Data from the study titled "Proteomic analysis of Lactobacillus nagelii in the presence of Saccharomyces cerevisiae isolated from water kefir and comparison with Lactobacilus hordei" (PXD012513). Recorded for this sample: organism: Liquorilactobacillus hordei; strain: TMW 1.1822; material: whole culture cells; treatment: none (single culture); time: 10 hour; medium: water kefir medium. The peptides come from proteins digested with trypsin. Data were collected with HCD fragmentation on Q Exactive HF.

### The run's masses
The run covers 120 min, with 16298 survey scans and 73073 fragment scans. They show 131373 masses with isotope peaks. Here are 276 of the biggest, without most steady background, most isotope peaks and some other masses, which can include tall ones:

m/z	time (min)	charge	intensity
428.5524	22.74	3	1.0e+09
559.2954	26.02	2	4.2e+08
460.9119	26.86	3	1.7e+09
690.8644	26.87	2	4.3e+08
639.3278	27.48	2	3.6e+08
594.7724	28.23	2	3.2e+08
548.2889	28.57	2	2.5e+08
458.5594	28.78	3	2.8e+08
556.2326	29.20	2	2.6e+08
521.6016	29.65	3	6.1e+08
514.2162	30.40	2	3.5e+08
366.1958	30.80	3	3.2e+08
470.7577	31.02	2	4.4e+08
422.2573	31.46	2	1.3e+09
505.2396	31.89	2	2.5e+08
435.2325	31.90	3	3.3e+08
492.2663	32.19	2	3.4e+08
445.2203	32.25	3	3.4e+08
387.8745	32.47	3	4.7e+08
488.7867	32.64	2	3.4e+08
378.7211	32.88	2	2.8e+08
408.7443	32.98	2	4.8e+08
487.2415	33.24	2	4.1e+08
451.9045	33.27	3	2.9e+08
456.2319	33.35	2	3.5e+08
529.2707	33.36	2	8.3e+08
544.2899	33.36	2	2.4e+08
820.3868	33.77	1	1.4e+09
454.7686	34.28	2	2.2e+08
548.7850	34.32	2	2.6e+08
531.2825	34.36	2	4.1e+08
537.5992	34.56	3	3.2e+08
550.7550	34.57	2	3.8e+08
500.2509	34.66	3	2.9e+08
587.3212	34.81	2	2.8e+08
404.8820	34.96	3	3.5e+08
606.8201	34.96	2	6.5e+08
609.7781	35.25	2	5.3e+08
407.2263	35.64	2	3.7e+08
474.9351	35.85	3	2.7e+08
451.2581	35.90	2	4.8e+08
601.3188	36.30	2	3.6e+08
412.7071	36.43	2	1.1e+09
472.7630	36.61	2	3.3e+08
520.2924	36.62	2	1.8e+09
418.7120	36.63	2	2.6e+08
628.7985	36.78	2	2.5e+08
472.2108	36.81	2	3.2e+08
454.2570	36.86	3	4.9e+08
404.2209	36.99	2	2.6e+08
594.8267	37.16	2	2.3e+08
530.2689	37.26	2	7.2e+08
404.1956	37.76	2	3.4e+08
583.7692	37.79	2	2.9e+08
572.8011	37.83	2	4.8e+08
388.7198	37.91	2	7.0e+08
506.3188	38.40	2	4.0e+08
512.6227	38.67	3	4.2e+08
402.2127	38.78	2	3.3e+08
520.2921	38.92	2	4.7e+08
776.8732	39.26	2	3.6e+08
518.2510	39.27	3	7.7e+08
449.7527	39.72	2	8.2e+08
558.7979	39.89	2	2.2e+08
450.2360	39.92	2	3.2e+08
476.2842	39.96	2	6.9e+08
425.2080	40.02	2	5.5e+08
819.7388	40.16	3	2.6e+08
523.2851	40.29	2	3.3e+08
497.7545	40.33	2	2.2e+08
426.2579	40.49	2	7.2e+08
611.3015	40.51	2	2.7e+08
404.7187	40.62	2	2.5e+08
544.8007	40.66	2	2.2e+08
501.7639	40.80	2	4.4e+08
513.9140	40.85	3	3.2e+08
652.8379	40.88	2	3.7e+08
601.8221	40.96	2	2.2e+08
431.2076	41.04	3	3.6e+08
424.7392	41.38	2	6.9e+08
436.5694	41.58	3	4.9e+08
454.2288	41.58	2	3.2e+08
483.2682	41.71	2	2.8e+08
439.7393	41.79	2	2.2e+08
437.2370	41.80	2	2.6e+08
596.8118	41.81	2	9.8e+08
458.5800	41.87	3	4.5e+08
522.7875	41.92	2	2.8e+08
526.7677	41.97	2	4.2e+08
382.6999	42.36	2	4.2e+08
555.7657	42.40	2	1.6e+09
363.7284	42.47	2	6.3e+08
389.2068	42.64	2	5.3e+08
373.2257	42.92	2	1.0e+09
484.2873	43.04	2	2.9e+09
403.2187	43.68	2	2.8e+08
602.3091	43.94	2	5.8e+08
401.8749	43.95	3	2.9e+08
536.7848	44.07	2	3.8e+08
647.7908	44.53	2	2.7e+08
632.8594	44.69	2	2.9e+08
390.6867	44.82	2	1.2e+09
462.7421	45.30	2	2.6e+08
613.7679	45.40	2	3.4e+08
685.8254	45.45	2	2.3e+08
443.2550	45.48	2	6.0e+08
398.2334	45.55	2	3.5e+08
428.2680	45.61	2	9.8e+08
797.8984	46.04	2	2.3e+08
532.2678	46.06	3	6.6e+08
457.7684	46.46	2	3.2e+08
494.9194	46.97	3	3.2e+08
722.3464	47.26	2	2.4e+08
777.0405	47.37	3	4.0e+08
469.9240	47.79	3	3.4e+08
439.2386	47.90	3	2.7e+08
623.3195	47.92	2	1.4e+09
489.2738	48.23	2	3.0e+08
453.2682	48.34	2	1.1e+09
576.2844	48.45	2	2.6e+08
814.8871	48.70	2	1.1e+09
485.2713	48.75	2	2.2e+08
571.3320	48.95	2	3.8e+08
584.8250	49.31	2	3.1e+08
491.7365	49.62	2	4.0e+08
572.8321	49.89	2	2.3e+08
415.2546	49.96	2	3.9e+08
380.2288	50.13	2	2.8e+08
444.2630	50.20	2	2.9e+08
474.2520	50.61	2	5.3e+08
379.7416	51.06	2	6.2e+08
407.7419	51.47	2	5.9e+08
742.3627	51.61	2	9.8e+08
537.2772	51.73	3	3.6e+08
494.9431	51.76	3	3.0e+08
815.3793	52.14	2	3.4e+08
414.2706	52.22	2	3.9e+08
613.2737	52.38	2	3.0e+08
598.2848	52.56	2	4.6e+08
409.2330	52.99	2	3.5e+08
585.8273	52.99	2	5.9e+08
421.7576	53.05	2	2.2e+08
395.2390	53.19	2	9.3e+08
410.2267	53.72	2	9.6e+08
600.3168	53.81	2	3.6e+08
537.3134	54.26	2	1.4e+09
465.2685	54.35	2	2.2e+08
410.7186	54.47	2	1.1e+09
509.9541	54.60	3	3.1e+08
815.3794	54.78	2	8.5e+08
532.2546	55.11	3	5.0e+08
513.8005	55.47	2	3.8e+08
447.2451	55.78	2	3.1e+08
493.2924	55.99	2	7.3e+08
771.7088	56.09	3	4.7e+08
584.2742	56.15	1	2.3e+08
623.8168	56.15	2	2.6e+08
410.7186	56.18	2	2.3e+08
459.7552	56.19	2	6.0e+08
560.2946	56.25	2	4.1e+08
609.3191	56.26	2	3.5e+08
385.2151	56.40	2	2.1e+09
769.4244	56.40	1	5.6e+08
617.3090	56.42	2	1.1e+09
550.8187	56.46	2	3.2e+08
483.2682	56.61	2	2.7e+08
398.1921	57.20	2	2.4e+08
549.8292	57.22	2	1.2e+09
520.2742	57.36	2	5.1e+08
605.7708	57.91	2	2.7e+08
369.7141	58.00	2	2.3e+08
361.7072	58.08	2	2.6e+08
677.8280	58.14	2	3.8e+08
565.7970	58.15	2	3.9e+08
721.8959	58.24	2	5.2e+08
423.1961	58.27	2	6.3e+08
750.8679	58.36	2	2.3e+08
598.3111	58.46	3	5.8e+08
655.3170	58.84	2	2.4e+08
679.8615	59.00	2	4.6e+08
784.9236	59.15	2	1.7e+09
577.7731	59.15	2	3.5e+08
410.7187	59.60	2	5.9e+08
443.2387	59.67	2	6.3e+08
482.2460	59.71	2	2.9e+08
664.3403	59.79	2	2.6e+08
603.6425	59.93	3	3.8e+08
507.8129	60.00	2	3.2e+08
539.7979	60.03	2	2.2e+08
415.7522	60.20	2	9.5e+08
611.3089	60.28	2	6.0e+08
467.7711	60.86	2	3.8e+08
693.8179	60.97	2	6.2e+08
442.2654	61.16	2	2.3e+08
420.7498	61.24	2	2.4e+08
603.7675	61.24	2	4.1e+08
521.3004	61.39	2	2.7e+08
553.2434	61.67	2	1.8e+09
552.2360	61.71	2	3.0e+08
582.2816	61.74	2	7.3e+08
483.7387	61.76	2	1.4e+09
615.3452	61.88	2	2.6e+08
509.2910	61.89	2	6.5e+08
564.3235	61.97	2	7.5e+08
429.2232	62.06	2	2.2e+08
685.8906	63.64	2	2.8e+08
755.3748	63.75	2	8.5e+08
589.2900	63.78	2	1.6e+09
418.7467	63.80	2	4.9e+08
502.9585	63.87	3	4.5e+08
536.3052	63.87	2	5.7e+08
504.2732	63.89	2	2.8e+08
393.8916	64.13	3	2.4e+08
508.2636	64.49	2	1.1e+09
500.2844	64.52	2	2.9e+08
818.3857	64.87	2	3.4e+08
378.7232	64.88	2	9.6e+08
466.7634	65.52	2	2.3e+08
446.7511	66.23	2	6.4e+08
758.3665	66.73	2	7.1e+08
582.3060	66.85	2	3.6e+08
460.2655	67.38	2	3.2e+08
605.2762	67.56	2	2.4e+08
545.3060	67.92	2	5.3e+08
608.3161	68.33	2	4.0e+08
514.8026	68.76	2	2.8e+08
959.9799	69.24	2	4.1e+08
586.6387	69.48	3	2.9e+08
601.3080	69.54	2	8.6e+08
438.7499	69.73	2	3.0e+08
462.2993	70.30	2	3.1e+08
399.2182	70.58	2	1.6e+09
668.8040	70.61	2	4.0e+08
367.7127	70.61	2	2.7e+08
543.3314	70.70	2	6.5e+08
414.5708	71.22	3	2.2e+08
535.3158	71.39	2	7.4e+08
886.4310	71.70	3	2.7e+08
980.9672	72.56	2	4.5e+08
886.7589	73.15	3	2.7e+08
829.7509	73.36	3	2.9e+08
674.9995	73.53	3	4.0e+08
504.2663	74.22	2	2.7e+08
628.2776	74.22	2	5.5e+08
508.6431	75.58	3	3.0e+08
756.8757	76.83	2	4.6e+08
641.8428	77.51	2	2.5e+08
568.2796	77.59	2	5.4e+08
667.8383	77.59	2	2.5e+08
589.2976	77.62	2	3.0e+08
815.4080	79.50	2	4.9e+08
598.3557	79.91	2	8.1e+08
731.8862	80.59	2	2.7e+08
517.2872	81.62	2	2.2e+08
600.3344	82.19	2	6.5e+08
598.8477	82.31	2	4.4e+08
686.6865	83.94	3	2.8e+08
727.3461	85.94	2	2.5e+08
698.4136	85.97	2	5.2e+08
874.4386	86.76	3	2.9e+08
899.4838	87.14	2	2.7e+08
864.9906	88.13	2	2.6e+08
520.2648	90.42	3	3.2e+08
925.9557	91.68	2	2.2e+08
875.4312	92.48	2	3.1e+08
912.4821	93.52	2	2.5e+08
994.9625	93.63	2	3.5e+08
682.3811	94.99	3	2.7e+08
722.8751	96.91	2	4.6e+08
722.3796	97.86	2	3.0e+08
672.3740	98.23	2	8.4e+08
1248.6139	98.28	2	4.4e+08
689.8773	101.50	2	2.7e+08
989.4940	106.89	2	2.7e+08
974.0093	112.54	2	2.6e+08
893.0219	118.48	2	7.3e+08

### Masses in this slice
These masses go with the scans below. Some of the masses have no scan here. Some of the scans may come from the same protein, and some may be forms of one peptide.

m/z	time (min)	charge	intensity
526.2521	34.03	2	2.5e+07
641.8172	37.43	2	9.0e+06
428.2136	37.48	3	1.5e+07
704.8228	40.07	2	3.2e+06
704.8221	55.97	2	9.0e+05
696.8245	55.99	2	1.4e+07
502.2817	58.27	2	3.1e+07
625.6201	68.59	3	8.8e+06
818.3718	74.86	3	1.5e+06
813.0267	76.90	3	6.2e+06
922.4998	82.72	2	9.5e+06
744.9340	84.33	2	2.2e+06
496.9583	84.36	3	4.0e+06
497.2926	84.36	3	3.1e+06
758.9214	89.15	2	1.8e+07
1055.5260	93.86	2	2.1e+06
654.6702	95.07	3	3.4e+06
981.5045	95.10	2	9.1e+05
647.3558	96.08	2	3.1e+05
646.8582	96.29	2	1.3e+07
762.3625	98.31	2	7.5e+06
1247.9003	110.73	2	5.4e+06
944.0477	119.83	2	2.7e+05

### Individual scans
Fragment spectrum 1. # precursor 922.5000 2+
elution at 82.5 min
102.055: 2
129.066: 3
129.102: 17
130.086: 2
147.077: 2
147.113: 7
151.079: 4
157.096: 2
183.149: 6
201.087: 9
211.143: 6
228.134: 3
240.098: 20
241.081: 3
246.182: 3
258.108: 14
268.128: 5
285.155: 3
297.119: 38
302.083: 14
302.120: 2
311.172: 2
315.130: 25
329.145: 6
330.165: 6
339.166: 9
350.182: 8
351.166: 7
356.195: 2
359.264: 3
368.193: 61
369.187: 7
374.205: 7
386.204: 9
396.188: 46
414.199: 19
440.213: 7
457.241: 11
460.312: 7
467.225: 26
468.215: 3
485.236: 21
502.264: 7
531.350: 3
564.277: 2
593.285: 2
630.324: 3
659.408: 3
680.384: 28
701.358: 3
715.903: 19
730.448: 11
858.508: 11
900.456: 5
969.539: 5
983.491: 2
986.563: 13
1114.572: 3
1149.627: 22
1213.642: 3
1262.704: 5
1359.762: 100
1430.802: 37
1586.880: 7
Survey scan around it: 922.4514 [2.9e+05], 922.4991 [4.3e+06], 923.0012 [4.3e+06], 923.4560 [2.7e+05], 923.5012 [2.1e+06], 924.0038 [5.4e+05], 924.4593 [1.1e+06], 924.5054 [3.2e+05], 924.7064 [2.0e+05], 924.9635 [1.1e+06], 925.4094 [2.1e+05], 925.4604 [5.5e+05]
Proposed peptide: EQGVAPLYQQAQATLVK, 0.99
Protein: Peptide ABC transporter substrate-binding protein (BSQ49_11180, A0A3S6QWT5, Liquorilactobacillus hordei)
Fragment annotation:
ion	m/z
a1	102.055
y1-H2O	129.102
y1-NH3	130.086
y1	147.113
internal GV	157.096
internal PL-CO	183.149
internal PL	211.143
internal GVA	228.134
b2-H2O	240.098
b2-NH3	241.081
y2	246.182
b2	258.108
internal QGV	285.155
b3-H2O	297.119
b3	315.130
internal QGVA	356.195
y3	359.264
internal PLY	374.205
a4	386.204
b4-H2O	396.188
b4	414.199
a5	457.241
y4	460.312
b5-H2O	467.225
b5	485.236
internal PLYQ	502.264
y5	531.350
b6-H2O	564.277
internal PLYQQ	630.324
y6	659.408
y12^2	680.384
internal PLYQQA	701.358
y13^2	715.903
y7	730.448
y8	858.508
y9-NH3	969.539
y9	986.563
y10	1149.627
y11	1262.704
y12	1359.762
y13	1430.802
y15	1586.880

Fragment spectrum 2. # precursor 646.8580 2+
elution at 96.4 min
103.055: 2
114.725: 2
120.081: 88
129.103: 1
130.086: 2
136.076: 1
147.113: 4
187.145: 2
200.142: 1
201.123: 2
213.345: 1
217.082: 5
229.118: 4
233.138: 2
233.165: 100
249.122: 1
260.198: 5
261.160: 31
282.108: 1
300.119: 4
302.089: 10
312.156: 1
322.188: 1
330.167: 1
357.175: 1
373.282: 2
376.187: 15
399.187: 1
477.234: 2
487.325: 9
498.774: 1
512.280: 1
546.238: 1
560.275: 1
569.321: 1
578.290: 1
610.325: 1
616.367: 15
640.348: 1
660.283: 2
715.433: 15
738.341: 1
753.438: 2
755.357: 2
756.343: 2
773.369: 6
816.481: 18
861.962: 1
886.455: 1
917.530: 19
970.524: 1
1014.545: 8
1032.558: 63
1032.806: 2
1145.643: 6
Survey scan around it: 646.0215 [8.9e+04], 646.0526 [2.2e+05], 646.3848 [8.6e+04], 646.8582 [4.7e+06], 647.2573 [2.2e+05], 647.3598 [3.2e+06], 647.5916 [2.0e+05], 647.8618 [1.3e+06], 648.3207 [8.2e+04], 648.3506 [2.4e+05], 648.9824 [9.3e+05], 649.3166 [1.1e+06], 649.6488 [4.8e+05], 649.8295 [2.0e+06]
Proposed peptide: FLDTTVENILK, 0.99
Protein: Proline--tRNA ligase (proS, A0A3Q8C9P8, Liquorilactobacillus hordei)
Fragment annotation:
ion	m/z
immonium F	120.081
y1-H2O	129.103
y1-NH3	130.086
y1	147.113
internal TV	201.123
internal DT	217.082
internal LD	229.118
a2	233.165
y2	260.198
b2	261.160
internal LDT-H2O	312.156
internal LDT	330.167
internal ENI	357.175
y3	373.282
b3	376.187
b4	477.234
y4	487.325
b5-H2O	560.275
y5	616.367
y6	715.433
y7	816.481
y8	917.530
y9-H2O	1014.545
y9	1032.558
y10	1145.643

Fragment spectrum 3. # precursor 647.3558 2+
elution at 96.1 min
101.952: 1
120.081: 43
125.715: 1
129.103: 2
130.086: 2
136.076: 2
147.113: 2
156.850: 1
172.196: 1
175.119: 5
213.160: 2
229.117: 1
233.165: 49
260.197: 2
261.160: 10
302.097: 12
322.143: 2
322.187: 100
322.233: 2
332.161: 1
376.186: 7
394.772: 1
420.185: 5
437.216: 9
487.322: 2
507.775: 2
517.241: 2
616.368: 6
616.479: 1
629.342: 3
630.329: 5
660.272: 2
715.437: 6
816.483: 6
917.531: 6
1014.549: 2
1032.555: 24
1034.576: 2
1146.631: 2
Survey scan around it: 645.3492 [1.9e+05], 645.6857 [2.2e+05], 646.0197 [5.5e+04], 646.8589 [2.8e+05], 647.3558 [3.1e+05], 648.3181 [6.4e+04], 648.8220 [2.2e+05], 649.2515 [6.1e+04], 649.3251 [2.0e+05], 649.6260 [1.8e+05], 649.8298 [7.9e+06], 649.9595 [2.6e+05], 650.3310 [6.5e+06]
Proposed peptide: FLDTTVENILK as its M+1 isotope, 0.99
Protein: Proline--tRNA ligase (proS, A0A3Q8C9P8, Liquorilactobacillus hordei)
Fragment annotation:
ion	m/z
immonium F	120.081
y1-H2O	129.103
y1-NH3	130.086
y1	147.113
internal LD	229.117
a2	233.165
y2	260.197
b2	261.160
b3	376.186
y4	487.322
y9-H2O^2	507.775
y5	616.368
y6	715.437
y7	816.483
y8	917.531
y9-H2O	1014.549
y9	1032.555

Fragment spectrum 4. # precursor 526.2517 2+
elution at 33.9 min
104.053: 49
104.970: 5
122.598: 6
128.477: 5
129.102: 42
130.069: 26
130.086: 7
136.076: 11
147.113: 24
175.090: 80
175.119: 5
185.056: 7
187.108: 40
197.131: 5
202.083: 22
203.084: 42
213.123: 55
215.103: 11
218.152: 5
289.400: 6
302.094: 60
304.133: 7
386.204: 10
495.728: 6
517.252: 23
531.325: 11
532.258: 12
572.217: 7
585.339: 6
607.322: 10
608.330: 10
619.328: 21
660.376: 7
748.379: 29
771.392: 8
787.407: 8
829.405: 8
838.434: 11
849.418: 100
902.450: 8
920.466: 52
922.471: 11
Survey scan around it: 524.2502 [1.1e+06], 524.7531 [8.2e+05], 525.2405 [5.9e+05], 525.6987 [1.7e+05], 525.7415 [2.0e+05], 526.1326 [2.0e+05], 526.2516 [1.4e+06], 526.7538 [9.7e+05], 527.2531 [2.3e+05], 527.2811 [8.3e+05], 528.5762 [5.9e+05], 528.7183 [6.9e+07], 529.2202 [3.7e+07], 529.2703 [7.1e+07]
Proposed peptide: MATEEETIK, 0.99
Protein: Proline--tRNA ligase (proS, A0A3Q8C9P8, Liquorilactobacillus hordei)
Fragment annotation:
ion	m/z
immonium M	104.053
y1-H2O	129.102
y1-NH3	130.086
y1	147.113
a2	175.090
b2	203.084
b3	304.133
p-H2O^2	517.252
y5	619.328
y6	748.379
y7	849.418
y8-H2O	902.450
y8	920.466

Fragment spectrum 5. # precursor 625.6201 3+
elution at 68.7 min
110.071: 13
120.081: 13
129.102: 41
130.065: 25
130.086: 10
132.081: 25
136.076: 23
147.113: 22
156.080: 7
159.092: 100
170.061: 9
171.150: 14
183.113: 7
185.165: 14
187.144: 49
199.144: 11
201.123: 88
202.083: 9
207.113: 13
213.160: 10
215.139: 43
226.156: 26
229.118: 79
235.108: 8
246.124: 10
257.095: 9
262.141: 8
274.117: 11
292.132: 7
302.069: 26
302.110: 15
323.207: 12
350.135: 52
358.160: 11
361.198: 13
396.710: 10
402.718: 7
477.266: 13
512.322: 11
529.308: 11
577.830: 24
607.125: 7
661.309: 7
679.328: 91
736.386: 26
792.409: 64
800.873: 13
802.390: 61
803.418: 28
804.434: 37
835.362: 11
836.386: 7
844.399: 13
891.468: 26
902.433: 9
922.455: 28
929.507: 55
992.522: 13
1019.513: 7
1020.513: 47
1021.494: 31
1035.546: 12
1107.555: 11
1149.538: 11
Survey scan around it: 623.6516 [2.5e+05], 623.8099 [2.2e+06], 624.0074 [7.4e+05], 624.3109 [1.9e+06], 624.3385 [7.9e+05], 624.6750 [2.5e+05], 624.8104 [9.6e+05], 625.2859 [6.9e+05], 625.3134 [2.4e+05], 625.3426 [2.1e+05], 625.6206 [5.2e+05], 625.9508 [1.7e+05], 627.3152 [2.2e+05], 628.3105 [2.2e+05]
Proposed peptide: WSNSEYDSLISDSKDK as its M+1 isotope, 0.99
Protein: Peptide ABC transporter substrate-binding protein (BSQ49_11180, A0A3S6QWT5, Liquorilactobacillus hordei)
Fragment annotation:
ion	m/z
y1-H2O	129.102
y1-NH3	130.086
immonium Y	136.076
y1	147.113
immonium W	159.092
a2	246.124
y2	262.141
b2	274.117
y7^2	396.710
y4	477.266
y6-H2O	661.309
y6	679.328
y7	792.409
y14^2	800.873
y15^2	844.399
y9	992.522
y10	1107.555

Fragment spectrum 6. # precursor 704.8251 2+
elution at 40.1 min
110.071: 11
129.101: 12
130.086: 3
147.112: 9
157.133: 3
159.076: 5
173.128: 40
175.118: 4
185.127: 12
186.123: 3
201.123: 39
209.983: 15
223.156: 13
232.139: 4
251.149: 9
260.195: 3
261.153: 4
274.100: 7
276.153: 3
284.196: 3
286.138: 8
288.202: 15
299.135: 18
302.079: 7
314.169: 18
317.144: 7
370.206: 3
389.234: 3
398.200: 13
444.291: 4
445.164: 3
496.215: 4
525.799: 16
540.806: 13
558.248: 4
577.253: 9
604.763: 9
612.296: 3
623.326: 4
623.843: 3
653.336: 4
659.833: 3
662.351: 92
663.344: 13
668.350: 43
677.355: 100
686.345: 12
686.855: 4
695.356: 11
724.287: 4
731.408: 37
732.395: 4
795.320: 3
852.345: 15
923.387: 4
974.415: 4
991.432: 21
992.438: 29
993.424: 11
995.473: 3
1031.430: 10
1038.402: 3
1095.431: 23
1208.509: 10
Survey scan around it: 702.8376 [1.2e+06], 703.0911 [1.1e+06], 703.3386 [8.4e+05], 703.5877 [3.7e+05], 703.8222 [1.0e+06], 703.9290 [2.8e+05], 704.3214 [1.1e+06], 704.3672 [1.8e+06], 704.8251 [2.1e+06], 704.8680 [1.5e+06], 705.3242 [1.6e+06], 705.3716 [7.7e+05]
Proposed peptide: SIIGDAGAM[Oxidation]GGNDSK, 0.99
Protein: Proline--tRNA ligase (proS, A0A3Q8C9P8, Liquorilactobacillus hordei)
Fragment annotation:
ion	m/z
y1-H2O	129.101
y1-NH3	130.086
y1	147.112
a2	173.128
b2	201.123
internal IIG	284.196
internal IGD	286.138
y6	577.253
y13^2	604.763
y7	724.287
y8	795.320
y9	852.345
y10	923.387
y11-CH4SO	974.415
y12-CH4SO	1031.430
y11	1038.402
y12	1095.431
y13	1208.509

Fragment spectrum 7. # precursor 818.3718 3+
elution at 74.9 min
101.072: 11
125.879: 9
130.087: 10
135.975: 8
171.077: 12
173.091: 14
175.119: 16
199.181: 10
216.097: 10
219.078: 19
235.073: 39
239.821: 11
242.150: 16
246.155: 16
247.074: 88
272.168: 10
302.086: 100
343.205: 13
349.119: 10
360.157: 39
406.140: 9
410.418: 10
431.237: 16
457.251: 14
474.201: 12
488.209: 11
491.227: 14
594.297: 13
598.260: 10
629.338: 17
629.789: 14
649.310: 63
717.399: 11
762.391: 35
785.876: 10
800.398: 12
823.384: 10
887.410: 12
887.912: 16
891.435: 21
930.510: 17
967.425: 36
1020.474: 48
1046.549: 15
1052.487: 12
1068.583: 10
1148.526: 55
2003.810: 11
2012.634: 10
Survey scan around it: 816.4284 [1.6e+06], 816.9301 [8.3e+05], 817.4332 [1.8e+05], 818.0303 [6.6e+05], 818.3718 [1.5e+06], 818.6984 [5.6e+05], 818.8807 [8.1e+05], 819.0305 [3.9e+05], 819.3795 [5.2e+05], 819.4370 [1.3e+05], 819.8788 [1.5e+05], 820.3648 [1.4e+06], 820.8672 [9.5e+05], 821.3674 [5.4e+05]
Proposed peptide: M[Oxidation]SNGIC[Carbamidomethyl]GANEDGYHFINVNAPR as its M+1 isotope, 0.90
Protein: Proline--tRNA ligase (proS, A0A3Q8C9P8, Liquorilactobacillus hordei)
Fragment annotation:
ion	m/z
b2-CH4SO	171.077
y1	175.119
b2	235.073
y2	272.168
y3	343.205
b3	349.119
b4	406.140
y4	457.251
y14^2	823.384
y16^2	887.410
y16^2 isotope	887.912
y8	930.510
y17^2	967.425
y19^2	1052.487

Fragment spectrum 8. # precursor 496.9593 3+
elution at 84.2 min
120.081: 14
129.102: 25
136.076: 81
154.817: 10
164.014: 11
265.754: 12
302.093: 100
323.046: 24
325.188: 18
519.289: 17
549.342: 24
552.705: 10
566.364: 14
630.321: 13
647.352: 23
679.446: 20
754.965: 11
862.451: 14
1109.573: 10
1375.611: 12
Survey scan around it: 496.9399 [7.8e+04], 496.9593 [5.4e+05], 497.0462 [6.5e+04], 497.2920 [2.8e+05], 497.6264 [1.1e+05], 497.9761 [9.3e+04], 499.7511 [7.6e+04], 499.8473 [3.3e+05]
Proposed peptide: KLPLNLYQIQMK, 0.90
Protein: Proline--tRNA ligase (proS, A0A3Q8C9P8, Liquorilactobacillus hordei)
Fragment annotation:
ion	m/z
y1-H2O	129.102
immonium Y	136.076
internal PLN	325.188
y4	519.289
b5-NH3	549.342
b5	566.364
y5-NH3	630.321
y5	647.352
b6	679.446

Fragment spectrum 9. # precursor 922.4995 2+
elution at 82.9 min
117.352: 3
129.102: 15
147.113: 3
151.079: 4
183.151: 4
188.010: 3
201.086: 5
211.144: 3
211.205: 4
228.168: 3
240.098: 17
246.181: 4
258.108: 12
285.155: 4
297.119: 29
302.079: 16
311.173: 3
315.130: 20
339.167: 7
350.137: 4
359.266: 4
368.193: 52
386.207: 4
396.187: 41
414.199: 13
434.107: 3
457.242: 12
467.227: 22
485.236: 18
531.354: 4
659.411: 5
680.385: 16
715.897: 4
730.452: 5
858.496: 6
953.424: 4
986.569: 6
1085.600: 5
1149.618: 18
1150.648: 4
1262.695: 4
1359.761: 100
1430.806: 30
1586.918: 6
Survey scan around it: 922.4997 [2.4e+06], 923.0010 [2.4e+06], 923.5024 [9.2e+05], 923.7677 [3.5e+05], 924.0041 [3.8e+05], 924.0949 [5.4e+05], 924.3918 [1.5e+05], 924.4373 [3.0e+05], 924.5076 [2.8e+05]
The same precursor as scan 1 and at about the same time. The peaks in common include scan 1's y8, y9, y10, y11, y12, y12^2, y13 and y13^2.
Proposed peptide: EQGVAPLYQQAQATLVK, 0.99
Protein: Peptide ABC transporter substrate-binding protein (BSQ49_11180, A0A3S6QWT5, Liquorilactobacillus hordei)
Fragment annotation:
ion	m/z
y1-H2O	129.102
y1	147.113
internal PL-CO	183.151
internal PL	211.144
b2-H2O	240.098
y2	246.181
b2	258.108
internal QGV	285.155
b3-H2O	297.119
b3	315.130
y3	359.266
a4	386.207
b4-H2O	396.187
b4	414.199
a5	457.242
b5-H2O	467.227
b5	485.236
y5	531.354
y6	659.411
y12^2	680.385
y13^2	715.897
y7	730.452
y8	858.496
y9	986.569
y10	1149.618
y11	1262.695
y12	1359.761
y13	1430.806
y15	1586.918

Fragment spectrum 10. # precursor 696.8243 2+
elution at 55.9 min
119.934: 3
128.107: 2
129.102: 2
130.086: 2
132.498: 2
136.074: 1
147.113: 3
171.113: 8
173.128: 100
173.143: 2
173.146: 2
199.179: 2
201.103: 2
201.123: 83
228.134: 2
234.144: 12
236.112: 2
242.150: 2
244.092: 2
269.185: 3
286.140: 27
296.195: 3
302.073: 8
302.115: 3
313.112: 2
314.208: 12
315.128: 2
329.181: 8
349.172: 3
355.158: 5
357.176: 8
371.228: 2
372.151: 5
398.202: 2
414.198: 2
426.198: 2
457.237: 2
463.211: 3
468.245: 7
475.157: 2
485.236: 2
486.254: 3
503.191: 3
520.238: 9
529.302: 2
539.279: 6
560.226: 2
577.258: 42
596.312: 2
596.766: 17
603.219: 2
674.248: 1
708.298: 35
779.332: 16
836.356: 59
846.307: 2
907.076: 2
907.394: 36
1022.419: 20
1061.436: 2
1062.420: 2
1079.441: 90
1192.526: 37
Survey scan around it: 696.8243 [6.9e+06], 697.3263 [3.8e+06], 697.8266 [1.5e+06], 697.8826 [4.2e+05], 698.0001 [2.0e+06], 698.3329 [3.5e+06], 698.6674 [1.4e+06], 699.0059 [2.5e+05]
Compared with scan 6, this peptide measures about 16.00 Da lighter. Shared peaks include scan 6's b2, y1 and y6. Moved by the same mass: scan 6's y7 to 708.298, y8 to 779.332, y9 to 836.356, y10 to 907.394, y11 to 1022.419.
Proposed peptide: SIIGDAGAMGGNDSK, 0.99
Protein: Proline--tRNA ligase (proS, A0A3Q8C9P8, Liquorilactobacillus hordei)
Fragment annotation:
ion	m/z
y1-H2O	129.102
y1-NH3	130.086
y1	147.113
internal IG	171.113
a2	173.128
b2	201.123
y2	234.144
internal GDA	244.092
internal IGD	286.140
b3-H2O	296.195
b3	314.208
internal DAGA	315.128
y3	349.172
internal IGDA	357.176
b4	371.228
y4	463.211
b5-H2O	468.245
b5	486.254
y5	520.238
b6-H2O	539.279
y6-NH3	560.226
y6	577.258
y13^2	596.766
y7	708.298
y8	779.332
y9	836.356
y10	907.394
y11	1022.419
y12-H2O	1061.436
y12-NH3	1062.420
y12	1079.441
y13	1192.526

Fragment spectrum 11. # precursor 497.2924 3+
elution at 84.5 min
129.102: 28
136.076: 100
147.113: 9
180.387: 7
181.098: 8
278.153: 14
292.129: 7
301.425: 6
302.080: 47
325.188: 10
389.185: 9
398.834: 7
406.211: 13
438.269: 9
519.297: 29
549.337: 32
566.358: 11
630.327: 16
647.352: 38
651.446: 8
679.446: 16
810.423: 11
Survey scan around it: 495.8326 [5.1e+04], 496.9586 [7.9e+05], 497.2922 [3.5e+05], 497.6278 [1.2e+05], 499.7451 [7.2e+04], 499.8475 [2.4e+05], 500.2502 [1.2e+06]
Proposed peptide: KLPLNLYQIQMK as its M+1 isotope, 0.99
Protein: Proline--tRNA ligase (proS, A0A3Q8C9P8, Liquorilactobacillus hordei)
Fragment annotation:
ion	m/z
y1-H2O	129.102
immonium Y	136.076
y1	147.113
y2	278.153
internal YQ	292.129
internal PLN	325.188
y3-NH3	389.185
y3	406.211
internal LPLN	438.269
y4	519.297
b5-NH3	549.337
b5	566.358
y5-NH3	630.327
y5	647.352
b6	679.446
y6	810.423

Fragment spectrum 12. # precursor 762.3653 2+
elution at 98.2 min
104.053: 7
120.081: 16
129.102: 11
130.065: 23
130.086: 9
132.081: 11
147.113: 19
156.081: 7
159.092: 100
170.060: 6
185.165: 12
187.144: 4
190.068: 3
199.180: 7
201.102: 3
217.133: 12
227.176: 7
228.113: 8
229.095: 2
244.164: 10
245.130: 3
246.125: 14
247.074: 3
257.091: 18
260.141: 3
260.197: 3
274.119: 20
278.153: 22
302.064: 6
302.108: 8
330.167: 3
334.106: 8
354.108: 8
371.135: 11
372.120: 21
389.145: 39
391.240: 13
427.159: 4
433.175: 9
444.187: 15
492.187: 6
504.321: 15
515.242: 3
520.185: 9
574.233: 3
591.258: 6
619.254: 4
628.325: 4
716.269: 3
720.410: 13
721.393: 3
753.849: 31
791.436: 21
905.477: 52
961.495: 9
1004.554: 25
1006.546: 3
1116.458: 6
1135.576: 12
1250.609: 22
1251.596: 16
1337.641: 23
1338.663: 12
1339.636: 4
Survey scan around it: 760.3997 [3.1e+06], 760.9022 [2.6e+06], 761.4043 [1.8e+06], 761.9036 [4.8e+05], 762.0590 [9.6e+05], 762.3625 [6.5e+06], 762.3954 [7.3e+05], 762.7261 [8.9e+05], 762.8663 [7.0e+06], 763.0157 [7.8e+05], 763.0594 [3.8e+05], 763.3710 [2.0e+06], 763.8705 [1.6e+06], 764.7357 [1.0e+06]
Proposed peptide: WSDMVNASELLMK, 0.99
Protein: Peptide ABC transporter substrate-binding protein (BSQ49_11180, A0A3S6QWT5, Liquorilactobacillus hordei)
Fragment annotation:
ion	m/z
immonium M	104.053
y1-H2O	129.102
y1-NH3	130.086
y1	147.113
immonium W	159.092
internal LL-CO	199.180
internal LL	227.176
internal LM	245.130
a2	246.125
internal DM	247.074
y2-H2O	260.141
b2	274.119
y2	278.153
internal SEL	330.167
internal SDM	334.106
b3-H2O	371.135
b3	389.145
y3	391.240
internal SDMV	433.175
y4	504.321
b4	520.185
a5	591.258
b5	619.254
b6-NH3	716.269
p-NH3^2	753.849
y7	791.436
y8	905.477
y9	1004.554
b10-NH3	1116.458
y10	1135.576
y11	1250.609
y12	1337.641

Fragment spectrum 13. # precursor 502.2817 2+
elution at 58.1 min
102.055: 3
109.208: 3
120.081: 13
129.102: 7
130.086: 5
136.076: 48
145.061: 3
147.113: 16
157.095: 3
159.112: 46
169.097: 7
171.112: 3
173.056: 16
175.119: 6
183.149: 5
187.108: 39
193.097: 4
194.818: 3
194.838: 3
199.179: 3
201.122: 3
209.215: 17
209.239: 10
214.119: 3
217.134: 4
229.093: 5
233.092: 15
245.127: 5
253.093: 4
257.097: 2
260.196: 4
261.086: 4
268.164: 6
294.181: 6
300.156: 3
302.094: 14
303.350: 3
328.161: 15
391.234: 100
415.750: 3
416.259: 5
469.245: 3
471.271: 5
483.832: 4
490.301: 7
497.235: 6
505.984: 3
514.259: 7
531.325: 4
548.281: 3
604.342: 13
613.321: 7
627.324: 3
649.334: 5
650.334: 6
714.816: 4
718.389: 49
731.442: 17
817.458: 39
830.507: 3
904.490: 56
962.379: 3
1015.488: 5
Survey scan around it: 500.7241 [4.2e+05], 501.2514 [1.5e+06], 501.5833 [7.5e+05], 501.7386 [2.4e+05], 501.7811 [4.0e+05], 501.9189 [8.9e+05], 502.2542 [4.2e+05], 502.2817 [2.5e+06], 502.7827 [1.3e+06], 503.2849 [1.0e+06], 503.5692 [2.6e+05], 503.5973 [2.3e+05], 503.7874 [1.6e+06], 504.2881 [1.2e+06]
Proposed peptide: VSVNNVPFK, 0.99
Protein: Peptide ABC transporter substrate-binding protein (BSQ49_11180, A0A3S6QWT5, Liquorilactobacillus hordei)
Fragment annotation:
ion	m/z
immonium F	120.081
y1-H2O	129.102
y1-NH3	130.086
y1	147.113
a2	159.112
b2-H2O	169.097
b2	187.108
internal VN	214.119
internal PF-CO	217.134
internal NN	229.093
internal PF	245.127
b3-H2O	268.164
y2	294.181
internal VNN	328.161
y3	391.234
y4	490.301
b5-NH3	497.235
b5	514.259
y5	604.342
b6	613.321
y6	718.389
y7	817.458
y8	904.490

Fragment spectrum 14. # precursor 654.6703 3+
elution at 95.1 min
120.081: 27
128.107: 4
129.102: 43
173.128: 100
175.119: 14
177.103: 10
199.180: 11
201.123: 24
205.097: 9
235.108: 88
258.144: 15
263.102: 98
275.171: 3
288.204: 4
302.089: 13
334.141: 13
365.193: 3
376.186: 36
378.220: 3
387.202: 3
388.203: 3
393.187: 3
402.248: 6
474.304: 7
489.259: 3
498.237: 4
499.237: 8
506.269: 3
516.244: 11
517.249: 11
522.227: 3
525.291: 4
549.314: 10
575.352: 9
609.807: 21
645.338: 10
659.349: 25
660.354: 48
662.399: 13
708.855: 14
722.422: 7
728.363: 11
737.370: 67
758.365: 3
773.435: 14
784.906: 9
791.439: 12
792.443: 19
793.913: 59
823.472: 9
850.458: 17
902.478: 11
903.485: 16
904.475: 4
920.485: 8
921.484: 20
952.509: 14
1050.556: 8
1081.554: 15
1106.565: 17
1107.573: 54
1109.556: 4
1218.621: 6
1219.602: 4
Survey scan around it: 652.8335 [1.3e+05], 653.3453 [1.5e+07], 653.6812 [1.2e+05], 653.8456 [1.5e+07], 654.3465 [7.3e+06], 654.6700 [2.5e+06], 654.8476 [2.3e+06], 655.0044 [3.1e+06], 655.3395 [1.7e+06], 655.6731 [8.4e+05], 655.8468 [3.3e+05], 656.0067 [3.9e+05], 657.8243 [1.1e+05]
Proposed peptide: DFILGPTHEETFTSVIR, 0.99
Protein: Proline--tRNA ligase (proS, A0A3Q8C9P8, Liquorilactobacillus hordei)
Fragment annotation:
ion	m/z
immonium F	120.081
y1	175.119
a2	235.108
b2	263.102
y2	288.204
b3	376.186
internal GPTH	393.187
y4	474.304
y5	575.352
y10^2	609.807
y12^2	708.855
y6	722.422
y13-H2O^2	728.363
y13^2	737.370
y14-H2O^2	784.906
y14^2	793.913
y7	823.472
y15^2	850.458
y8	952.509
y9	1081.554
y10	1218.621

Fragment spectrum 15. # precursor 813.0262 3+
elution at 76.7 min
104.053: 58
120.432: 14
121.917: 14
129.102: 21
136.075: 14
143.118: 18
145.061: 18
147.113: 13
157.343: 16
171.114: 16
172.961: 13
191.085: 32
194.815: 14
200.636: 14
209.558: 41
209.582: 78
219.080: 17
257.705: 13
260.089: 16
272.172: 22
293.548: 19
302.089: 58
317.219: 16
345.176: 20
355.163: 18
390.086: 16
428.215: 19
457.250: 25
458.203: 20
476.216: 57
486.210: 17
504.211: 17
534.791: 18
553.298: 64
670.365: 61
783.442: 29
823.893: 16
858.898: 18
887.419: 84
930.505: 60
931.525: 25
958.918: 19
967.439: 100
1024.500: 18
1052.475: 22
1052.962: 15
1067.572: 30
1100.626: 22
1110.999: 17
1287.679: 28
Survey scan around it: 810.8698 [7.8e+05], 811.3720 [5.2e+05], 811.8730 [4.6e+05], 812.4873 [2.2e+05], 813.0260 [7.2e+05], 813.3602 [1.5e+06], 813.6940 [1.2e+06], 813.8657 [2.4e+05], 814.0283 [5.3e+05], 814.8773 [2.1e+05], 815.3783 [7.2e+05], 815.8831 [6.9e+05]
Proposed peptide: MSN[Deamidated]GIC[Carbamidomethyl]GANEDGYHFINVNAPR, 0.90
Protein: Proline--tRNA ligase (proS, A0A3Q8C9P8, Liquorilactobacillus hordei)
Fragment annotation:
ion	m/z
immonium M	104.053
immonium Y	136.075
internal GI-CO	143.118
internal GI	171.114
a2	191.085
b2	219.080
internal SN[Deamidated]G	260.089
y2	272.172
y4	457.250
a5	476.216
b5-H2O	486.210
b5	504.211
y6	670.365
y7	783.442
y15^2	858.898
y16^2	887.419
y8	930.505
y17-NH3^2	958.918
y17^2	967.439
y19^2	1052.475
y9	1067.572
y11	1287.679

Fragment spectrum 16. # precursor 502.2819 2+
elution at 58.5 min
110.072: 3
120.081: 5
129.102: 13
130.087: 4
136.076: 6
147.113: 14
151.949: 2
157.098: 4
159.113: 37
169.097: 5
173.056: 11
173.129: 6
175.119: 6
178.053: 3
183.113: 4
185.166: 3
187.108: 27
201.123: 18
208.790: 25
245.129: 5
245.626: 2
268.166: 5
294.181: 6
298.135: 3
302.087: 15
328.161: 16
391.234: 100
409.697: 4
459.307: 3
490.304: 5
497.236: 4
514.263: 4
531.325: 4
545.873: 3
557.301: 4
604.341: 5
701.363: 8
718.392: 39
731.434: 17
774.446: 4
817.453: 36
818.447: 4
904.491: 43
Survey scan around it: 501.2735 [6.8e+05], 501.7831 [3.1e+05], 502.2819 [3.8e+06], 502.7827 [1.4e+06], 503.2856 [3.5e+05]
Same precursor as scan 13 and at about the same time. Shared peaks include scan 13's y1, y2, y3, y4, y5, y6, y7 and y8.
Proposed peptide: VSVNNVPFK, 0.99
Protein: Peptide ABC transporter substrate-binding protein (BSQ49_11180, A0A3S6QWT5, Liquorilactobacillus hordei)
Fragment annotation:
ion	m/z
immonium F	120.081
y1-H2O	129.102
y1-NH3	130.087
y1	147.113
a2	159.113
b2-H2O	169.097
b2	187.108
internal PF	245.129
b3-H2O	268.166
y2	294.181
internal VNN	328.161
y3	391.234
y4	490.304
b5-NH3	497.236
b5	514.263
y5	604.341
y6-NH3	701.363
y6	718.392
y7	817.453
y8	904.491

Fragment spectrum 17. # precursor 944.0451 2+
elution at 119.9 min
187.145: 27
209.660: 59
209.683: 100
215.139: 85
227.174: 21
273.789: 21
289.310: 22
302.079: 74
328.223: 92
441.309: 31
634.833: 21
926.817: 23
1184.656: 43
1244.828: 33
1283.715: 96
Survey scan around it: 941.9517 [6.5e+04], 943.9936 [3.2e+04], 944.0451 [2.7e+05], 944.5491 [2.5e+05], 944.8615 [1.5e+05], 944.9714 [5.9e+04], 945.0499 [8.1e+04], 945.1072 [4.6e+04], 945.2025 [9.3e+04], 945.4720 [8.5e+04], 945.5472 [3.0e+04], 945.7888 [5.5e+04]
Proposed peptide: TLLLYVDEEPTIVLLR, 0.90
Protein: Proline--tRNA ligase (proS, A0A3Q8C9P8, Liquorilactobacillus hordei)
Fragment annotation:
ion	m/z
a2	187.145
b2	215.139
internal LL	227.174
b3	328.223
b4	441.309
y10	1184.656
y11	1283.715

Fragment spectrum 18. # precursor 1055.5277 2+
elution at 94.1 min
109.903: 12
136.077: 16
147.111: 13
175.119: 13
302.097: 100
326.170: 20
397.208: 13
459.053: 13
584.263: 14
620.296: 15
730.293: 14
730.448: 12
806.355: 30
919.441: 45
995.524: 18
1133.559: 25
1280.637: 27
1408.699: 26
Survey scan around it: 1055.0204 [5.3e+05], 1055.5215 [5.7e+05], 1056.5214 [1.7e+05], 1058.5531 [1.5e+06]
Proposed peptide: ELGTNSVQFTLLADDTDAAK as its M+1 isotope, 0.90
Protein: Peptide ABC transporter substrate-binding protein (BSQ49_11180, A0A3S6QWT5, Liquorilactobacillus hordei)
Fragment annotation:
ion	m/z
y1	147.111
internal ADD	302.097
b6-H2O	584.263
y6	620.296
y8	806.355
y9	919.441
y11	1133.559
y12	1280.637
y13	1408.699

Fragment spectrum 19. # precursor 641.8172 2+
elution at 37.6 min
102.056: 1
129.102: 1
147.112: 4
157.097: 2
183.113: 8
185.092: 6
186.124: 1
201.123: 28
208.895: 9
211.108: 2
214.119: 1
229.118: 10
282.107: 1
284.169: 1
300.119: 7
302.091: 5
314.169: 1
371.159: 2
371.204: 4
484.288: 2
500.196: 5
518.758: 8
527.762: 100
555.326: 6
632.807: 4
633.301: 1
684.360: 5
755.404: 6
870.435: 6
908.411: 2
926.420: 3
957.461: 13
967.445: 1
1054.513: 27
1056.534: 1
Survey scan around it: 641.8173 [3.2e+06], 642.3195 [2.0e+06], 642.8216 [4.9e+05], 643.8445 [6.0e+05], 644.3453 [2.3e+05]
Proposed peptide: EVPSDAEALSHK, 0.99
Protein: Proline--tRNA ligase (proS, A0A3Q8C9P8, Liquorilactobacillus hordei)
Fragment annotation:
ion	m/z
a1	102.056
y1-H2O	129.102
y1	147.112
internal PS-CO	157.097
internal PS	185.092
a2	201.123
b2-H2O	211.108
b2	229.118
internal PSD-H2O	282.107
y2	284.169
internal PSD	300.119
internal EAL	314.169
y3	371.204
y4	484.288
internal PSDAE	500.196
y10-H2O^2	518.758
y10^2	527.762
y5	555.326
p-H2O^2	632.807
p-NH3^2	633.301
y6	684.360
y7	755.404
y8	870.435
y9	957.461
y10	1054.513

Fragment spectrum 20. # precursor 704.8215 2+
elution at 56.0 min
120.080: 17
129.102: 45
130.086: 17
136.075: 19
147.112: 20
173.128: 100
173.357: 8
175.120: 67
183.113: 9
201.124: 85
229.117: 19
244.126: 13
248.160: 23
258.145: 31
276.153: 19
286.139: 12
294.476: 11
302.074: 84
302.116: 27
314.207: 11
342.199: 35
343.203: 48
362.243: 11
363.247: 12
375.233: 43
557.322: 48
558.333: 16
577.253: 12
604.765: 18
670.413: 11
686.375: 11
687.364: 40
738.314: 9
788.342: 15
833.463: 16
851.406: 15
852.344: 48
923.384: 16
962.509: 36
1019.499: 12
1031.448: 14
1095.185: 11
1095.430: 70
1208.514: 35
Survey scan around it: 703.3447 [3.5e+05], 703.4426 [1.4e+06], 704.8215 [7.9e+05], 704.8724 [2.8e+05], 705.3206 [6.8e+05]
Same precursor as scan 6, but 16 min later. The peaks in common include scan 6's b2, y1, y6, y9, y10, y12, y13 and y13^2.
Proposed peptide: SIIGDAGAM[Oxidation]GGNDSK, 0.90
Protein: Proline--tRNA ligase (proS, A0A3Q8C9P8, Liquorilactobacillus hordei)
Fragment annotation:
ion	m/z
y1-H2O	129.102
y1-NH3	130.086
y1	147.112
a2	173.128
b2-H2O	183.113
b2	201.124
internal IGD	286.139
b3	314.207
y6	577.253
y13^2	604.765
y9	852.344
y10	923.384
y12	1095.430
y13	1208.514
Probably mixed in: TTDKEYLPAIEK [z=2] - y2 276.153, y5 557.322, y6 670.413, b7 851.406, y8 962.509, b9 1019.499

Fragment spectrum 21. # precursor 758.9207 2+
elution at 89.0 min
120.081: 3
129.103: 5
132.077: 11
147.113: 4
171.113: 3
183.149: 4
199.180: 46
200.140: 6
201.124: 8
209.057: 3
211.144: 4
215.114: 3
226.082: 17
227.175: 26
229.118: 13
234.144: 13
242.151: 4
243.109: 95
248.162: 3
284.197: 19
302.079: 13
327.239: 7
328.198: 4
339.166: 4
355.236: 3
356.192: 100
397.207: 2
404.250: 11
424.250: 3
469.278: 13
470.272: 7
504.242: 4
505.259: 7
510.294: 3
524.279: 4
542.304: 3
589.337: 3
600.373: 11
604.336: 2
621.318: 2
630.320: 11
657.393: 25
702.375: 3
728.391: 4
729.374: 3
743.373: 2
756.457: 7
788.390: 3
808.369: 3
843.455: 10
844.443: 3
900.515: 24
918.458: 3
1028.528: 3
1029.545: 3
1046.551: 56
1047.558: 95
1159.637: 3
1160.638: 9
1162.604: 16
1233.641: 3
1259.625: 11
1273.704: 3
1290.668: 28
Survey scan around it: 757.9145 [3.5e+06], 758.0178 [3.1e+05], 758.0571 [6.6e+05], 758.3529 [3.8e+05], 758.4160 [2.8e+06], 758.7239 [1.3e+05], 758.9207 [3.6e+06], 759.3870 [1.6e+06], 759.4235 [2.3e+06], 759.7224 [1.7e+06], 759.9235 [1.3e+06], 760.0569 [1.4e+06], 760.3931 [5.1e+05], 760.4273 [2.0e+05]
Proposed peptide: ILGADFGSVGPVGISK, 0.99
Protein: Proline--tRNA ligase (proS, A0A3Q8C9P8, Liquorilactobacillus hordei)
Fragment annotation:
ion	m/z
immonium F	120.081
y1-H2O	129.103
y1	147.113
a2	199.180
b2	227.175
y2	234.144
internal LGA	242.151
b3	284.197
a4	327.239
b4	355.236
y4	404.250
y6	600.373
y7	657.393
y15^2	702.375
b8-H2O	743.373
y8	756.457
y10	900.515
y12	1162.604
y13	1233.641
y14	1290.668
Probably mixed in: NQLIPPTFVSVDGK [z=2] - b2 243.109, b3 356.192, b4 469.278, y5 505.259, y10 1046.551, y11 1159.637

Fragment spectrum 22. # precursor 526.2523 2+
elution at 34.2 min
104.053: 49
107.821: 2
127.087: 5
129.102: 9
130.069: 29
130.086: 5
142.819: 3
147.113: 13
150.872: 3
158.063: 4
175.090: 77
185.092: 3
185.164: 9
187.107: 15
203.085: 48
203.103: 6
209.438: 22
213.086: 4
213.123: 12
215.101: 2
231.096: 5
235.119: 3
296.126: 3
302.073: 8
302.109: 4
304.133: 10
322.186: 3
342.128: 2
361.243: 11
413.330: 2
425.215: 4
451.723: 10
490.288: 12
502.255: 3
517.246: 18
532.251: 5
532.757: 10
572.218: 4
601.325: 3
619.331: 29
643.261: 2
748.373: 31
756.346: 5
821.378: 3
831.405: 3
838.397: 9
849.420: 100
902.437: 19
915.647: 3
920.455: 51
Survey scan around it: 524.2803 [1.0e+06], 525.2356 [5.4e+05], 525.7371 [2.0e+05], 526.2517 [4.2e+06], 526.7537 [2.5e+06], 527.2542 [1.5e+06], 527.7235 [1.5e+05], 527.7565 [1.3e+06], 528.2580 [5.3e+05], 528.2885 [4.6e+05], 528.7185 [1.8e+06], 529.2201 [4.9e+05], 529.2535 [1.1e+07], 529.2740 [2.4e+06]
Same precursor as scan 4 and at about the same time. The peaks in common include scan 4's b2, b3, y1, y5, y6, y7 and y8.
Proposed peptide: MATEEETIK, 0.99
Protein: Proline--tRNA ligase (proS, A0A3Q8C9P8, Liquorilactobacillus hordei)
Fragment annotation:
ion	m/z
immonium M	104.053
y1-H2O	129.102
y1-NH3	130.086
y1	147.113
a2	175.090
b2	203.085
internal TE-CO	203.103
internal TE-H2O	213.086
internal TE	231.096
b3	304.133
y3	361.243
y7^2	425.215
y8-H2O^2	451.723
y4	490.288
p-H2O^2	517.246
y5-H2O	601.325
y5	619.331
y6	748.373
y7-H2O	831.405
y7	849.420
y8	920.455

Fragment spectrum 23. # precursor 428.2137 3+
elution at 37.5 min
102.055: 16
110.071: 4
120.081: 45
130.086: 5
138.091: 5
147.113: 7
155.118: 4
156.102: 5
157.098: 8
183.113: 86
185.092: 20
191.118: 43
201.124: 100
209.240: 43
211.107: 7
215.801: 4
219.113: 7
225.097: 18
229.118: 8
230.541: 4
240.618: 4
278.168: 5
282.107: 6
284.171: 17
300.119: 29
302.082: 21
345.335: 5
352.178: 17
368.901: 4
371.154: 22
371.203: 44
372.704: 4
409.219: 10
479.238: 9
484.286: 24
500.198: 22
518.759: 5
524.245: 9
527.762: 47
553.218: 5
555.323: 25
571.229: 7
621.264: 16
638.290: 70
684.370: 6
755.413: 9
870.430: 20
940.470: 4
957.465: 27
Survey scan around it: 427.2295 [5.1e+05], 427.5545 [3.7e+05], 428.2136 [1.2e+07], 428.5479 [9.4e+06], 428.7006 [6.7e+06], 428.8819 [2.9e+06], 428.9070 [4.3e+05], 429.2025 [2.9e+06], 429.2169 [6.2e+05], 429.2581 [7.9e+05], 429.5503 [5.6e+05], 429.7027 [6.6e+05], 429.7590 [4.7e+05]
Same neutral mass as scan 19, at another charge and at about the same time. Shared peaks include that scan's y3, y4, y5, y6, y7, y8, y9 and y10^2.
Proposed peptide: EVPSDAEALSHK, 0.99
Protein: Proline--tRNA ligase (proS, A0A3Q8C9P8, Liquorilactobacillus hordei)
Fragment annotation:
ion	m/z
a1	102.055
immonium H	110.071
y1-NH3	130.086
y1	147.113
internal PS-CO	157.098
internal PS	185.092
a2	201.124
b2-H2O	211.107
internal SH	225.097
b2	229.118
y5^2	278.168
internal PSD-H2O	282.107
y2	284.171
internal PSD	300.119
y10^3	352.178
internal PSDA	371.154
y3	371.203
internal ALSH	409.219
y9^2	479.238
y4	484.286
internal PSDAE	500.198
y10-H2O^2	518.759
y10^2	527.762
y5	555.323
y6	684.370
y7	755.413
y8	870.430
y9	957.465

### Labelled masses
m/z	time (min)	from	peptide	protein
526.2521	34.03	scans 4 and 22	MATEEETIK	proS
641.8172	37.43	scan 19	EVPSDAEALSHK	proS
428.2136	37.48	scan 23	EVPSDAEALSHK	proS
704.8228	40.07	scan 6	SIIGDAGAM[Oxidation]GGNDSK	proS
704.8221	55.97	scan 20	SIIGDAGAM[Oxidation]GGNDSK	proS
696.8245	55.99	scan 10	SIIGDAGAMGGNDSK	proS
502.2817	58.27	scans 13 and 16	VSVNNVPFK	Peptide ABC transporter substrate-binding protein (A0A3S6QWT5)
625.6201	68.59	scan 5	WSNSEYDSLISDSKDK as its M+1 isotope	Peptide ABC transporter substrate-binding protein (A0A3S6QWT5)
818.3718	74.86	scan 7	M[Oxidation]SNGIC[Carbamidomethyl]GANEDGYHFINVNAPR as its M+1 isotope	proS
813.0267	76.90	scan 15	MSN[Deamidated]GIC[Carbamidomethyl]GANEDGYHFINVNAPR	proS
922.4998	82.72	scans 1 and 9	EQGVAPLYQQAQATLVK	Peptide ABC transporter substrate-binding protein (A0A3S6QWT5)
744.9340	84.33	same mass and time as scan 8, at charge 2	KLPLNLYQIQMK	proS
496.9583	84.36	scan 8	KLPLNLYQIQMK	proS
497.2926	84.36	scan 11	KLPLNLYQIQMK as its M+1 isotope	proS
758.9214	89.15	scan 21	ILGADFGSVGPVGISK	proS
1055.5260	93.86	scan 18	ELGTNSVQFTLLADDTDAAK as its M+1 isotope	Peptide ABC transporter substrate-binding protein (A0A3S6QWT5)
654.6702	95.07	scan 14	DFILGPTHEETFTSVIR	proS
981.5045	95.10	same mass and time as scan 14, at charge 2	DFILGPTHEETFTSVIR	proS
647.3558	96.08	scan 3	FLDTTVENILK as its M+1 isotope	proS
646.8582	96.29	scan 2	FLDTTVENILK	proS
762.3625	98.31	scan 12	WSDMVNASELLMK	Peptide ABC transporter substrate-binding protein (A0A3S6QWT5)
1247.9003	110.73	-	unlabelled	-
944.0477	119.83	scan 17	TLLLYVDEEPTIVLLR	proS

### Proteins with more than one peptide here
- Scans 1, 5, 9, 12, 13, 16 and 18: 5 peptides of Peptide ABC transporter substrate-binding protein (BSQ49_11180, A0A3S6QWT5, Liquorilactobacillus hordei). These scans cover residues 375-394, 413-421, 464-479 and 488-517 of its 540 residues.
- Scans 2, 3, 4, 6, 7, 8, 10, 11, 14, 15, 17, 19, 20, 21, 22 and 23: 9 peptides of Proline--tRNA ligase (proS, A0A3Q8C9P8, Liquorilactobacillus hordei). These scans cover residues 13-24, 103-119, 127-138, 194-208, 269-295, 316-340 and 353-374 of its 570 residues.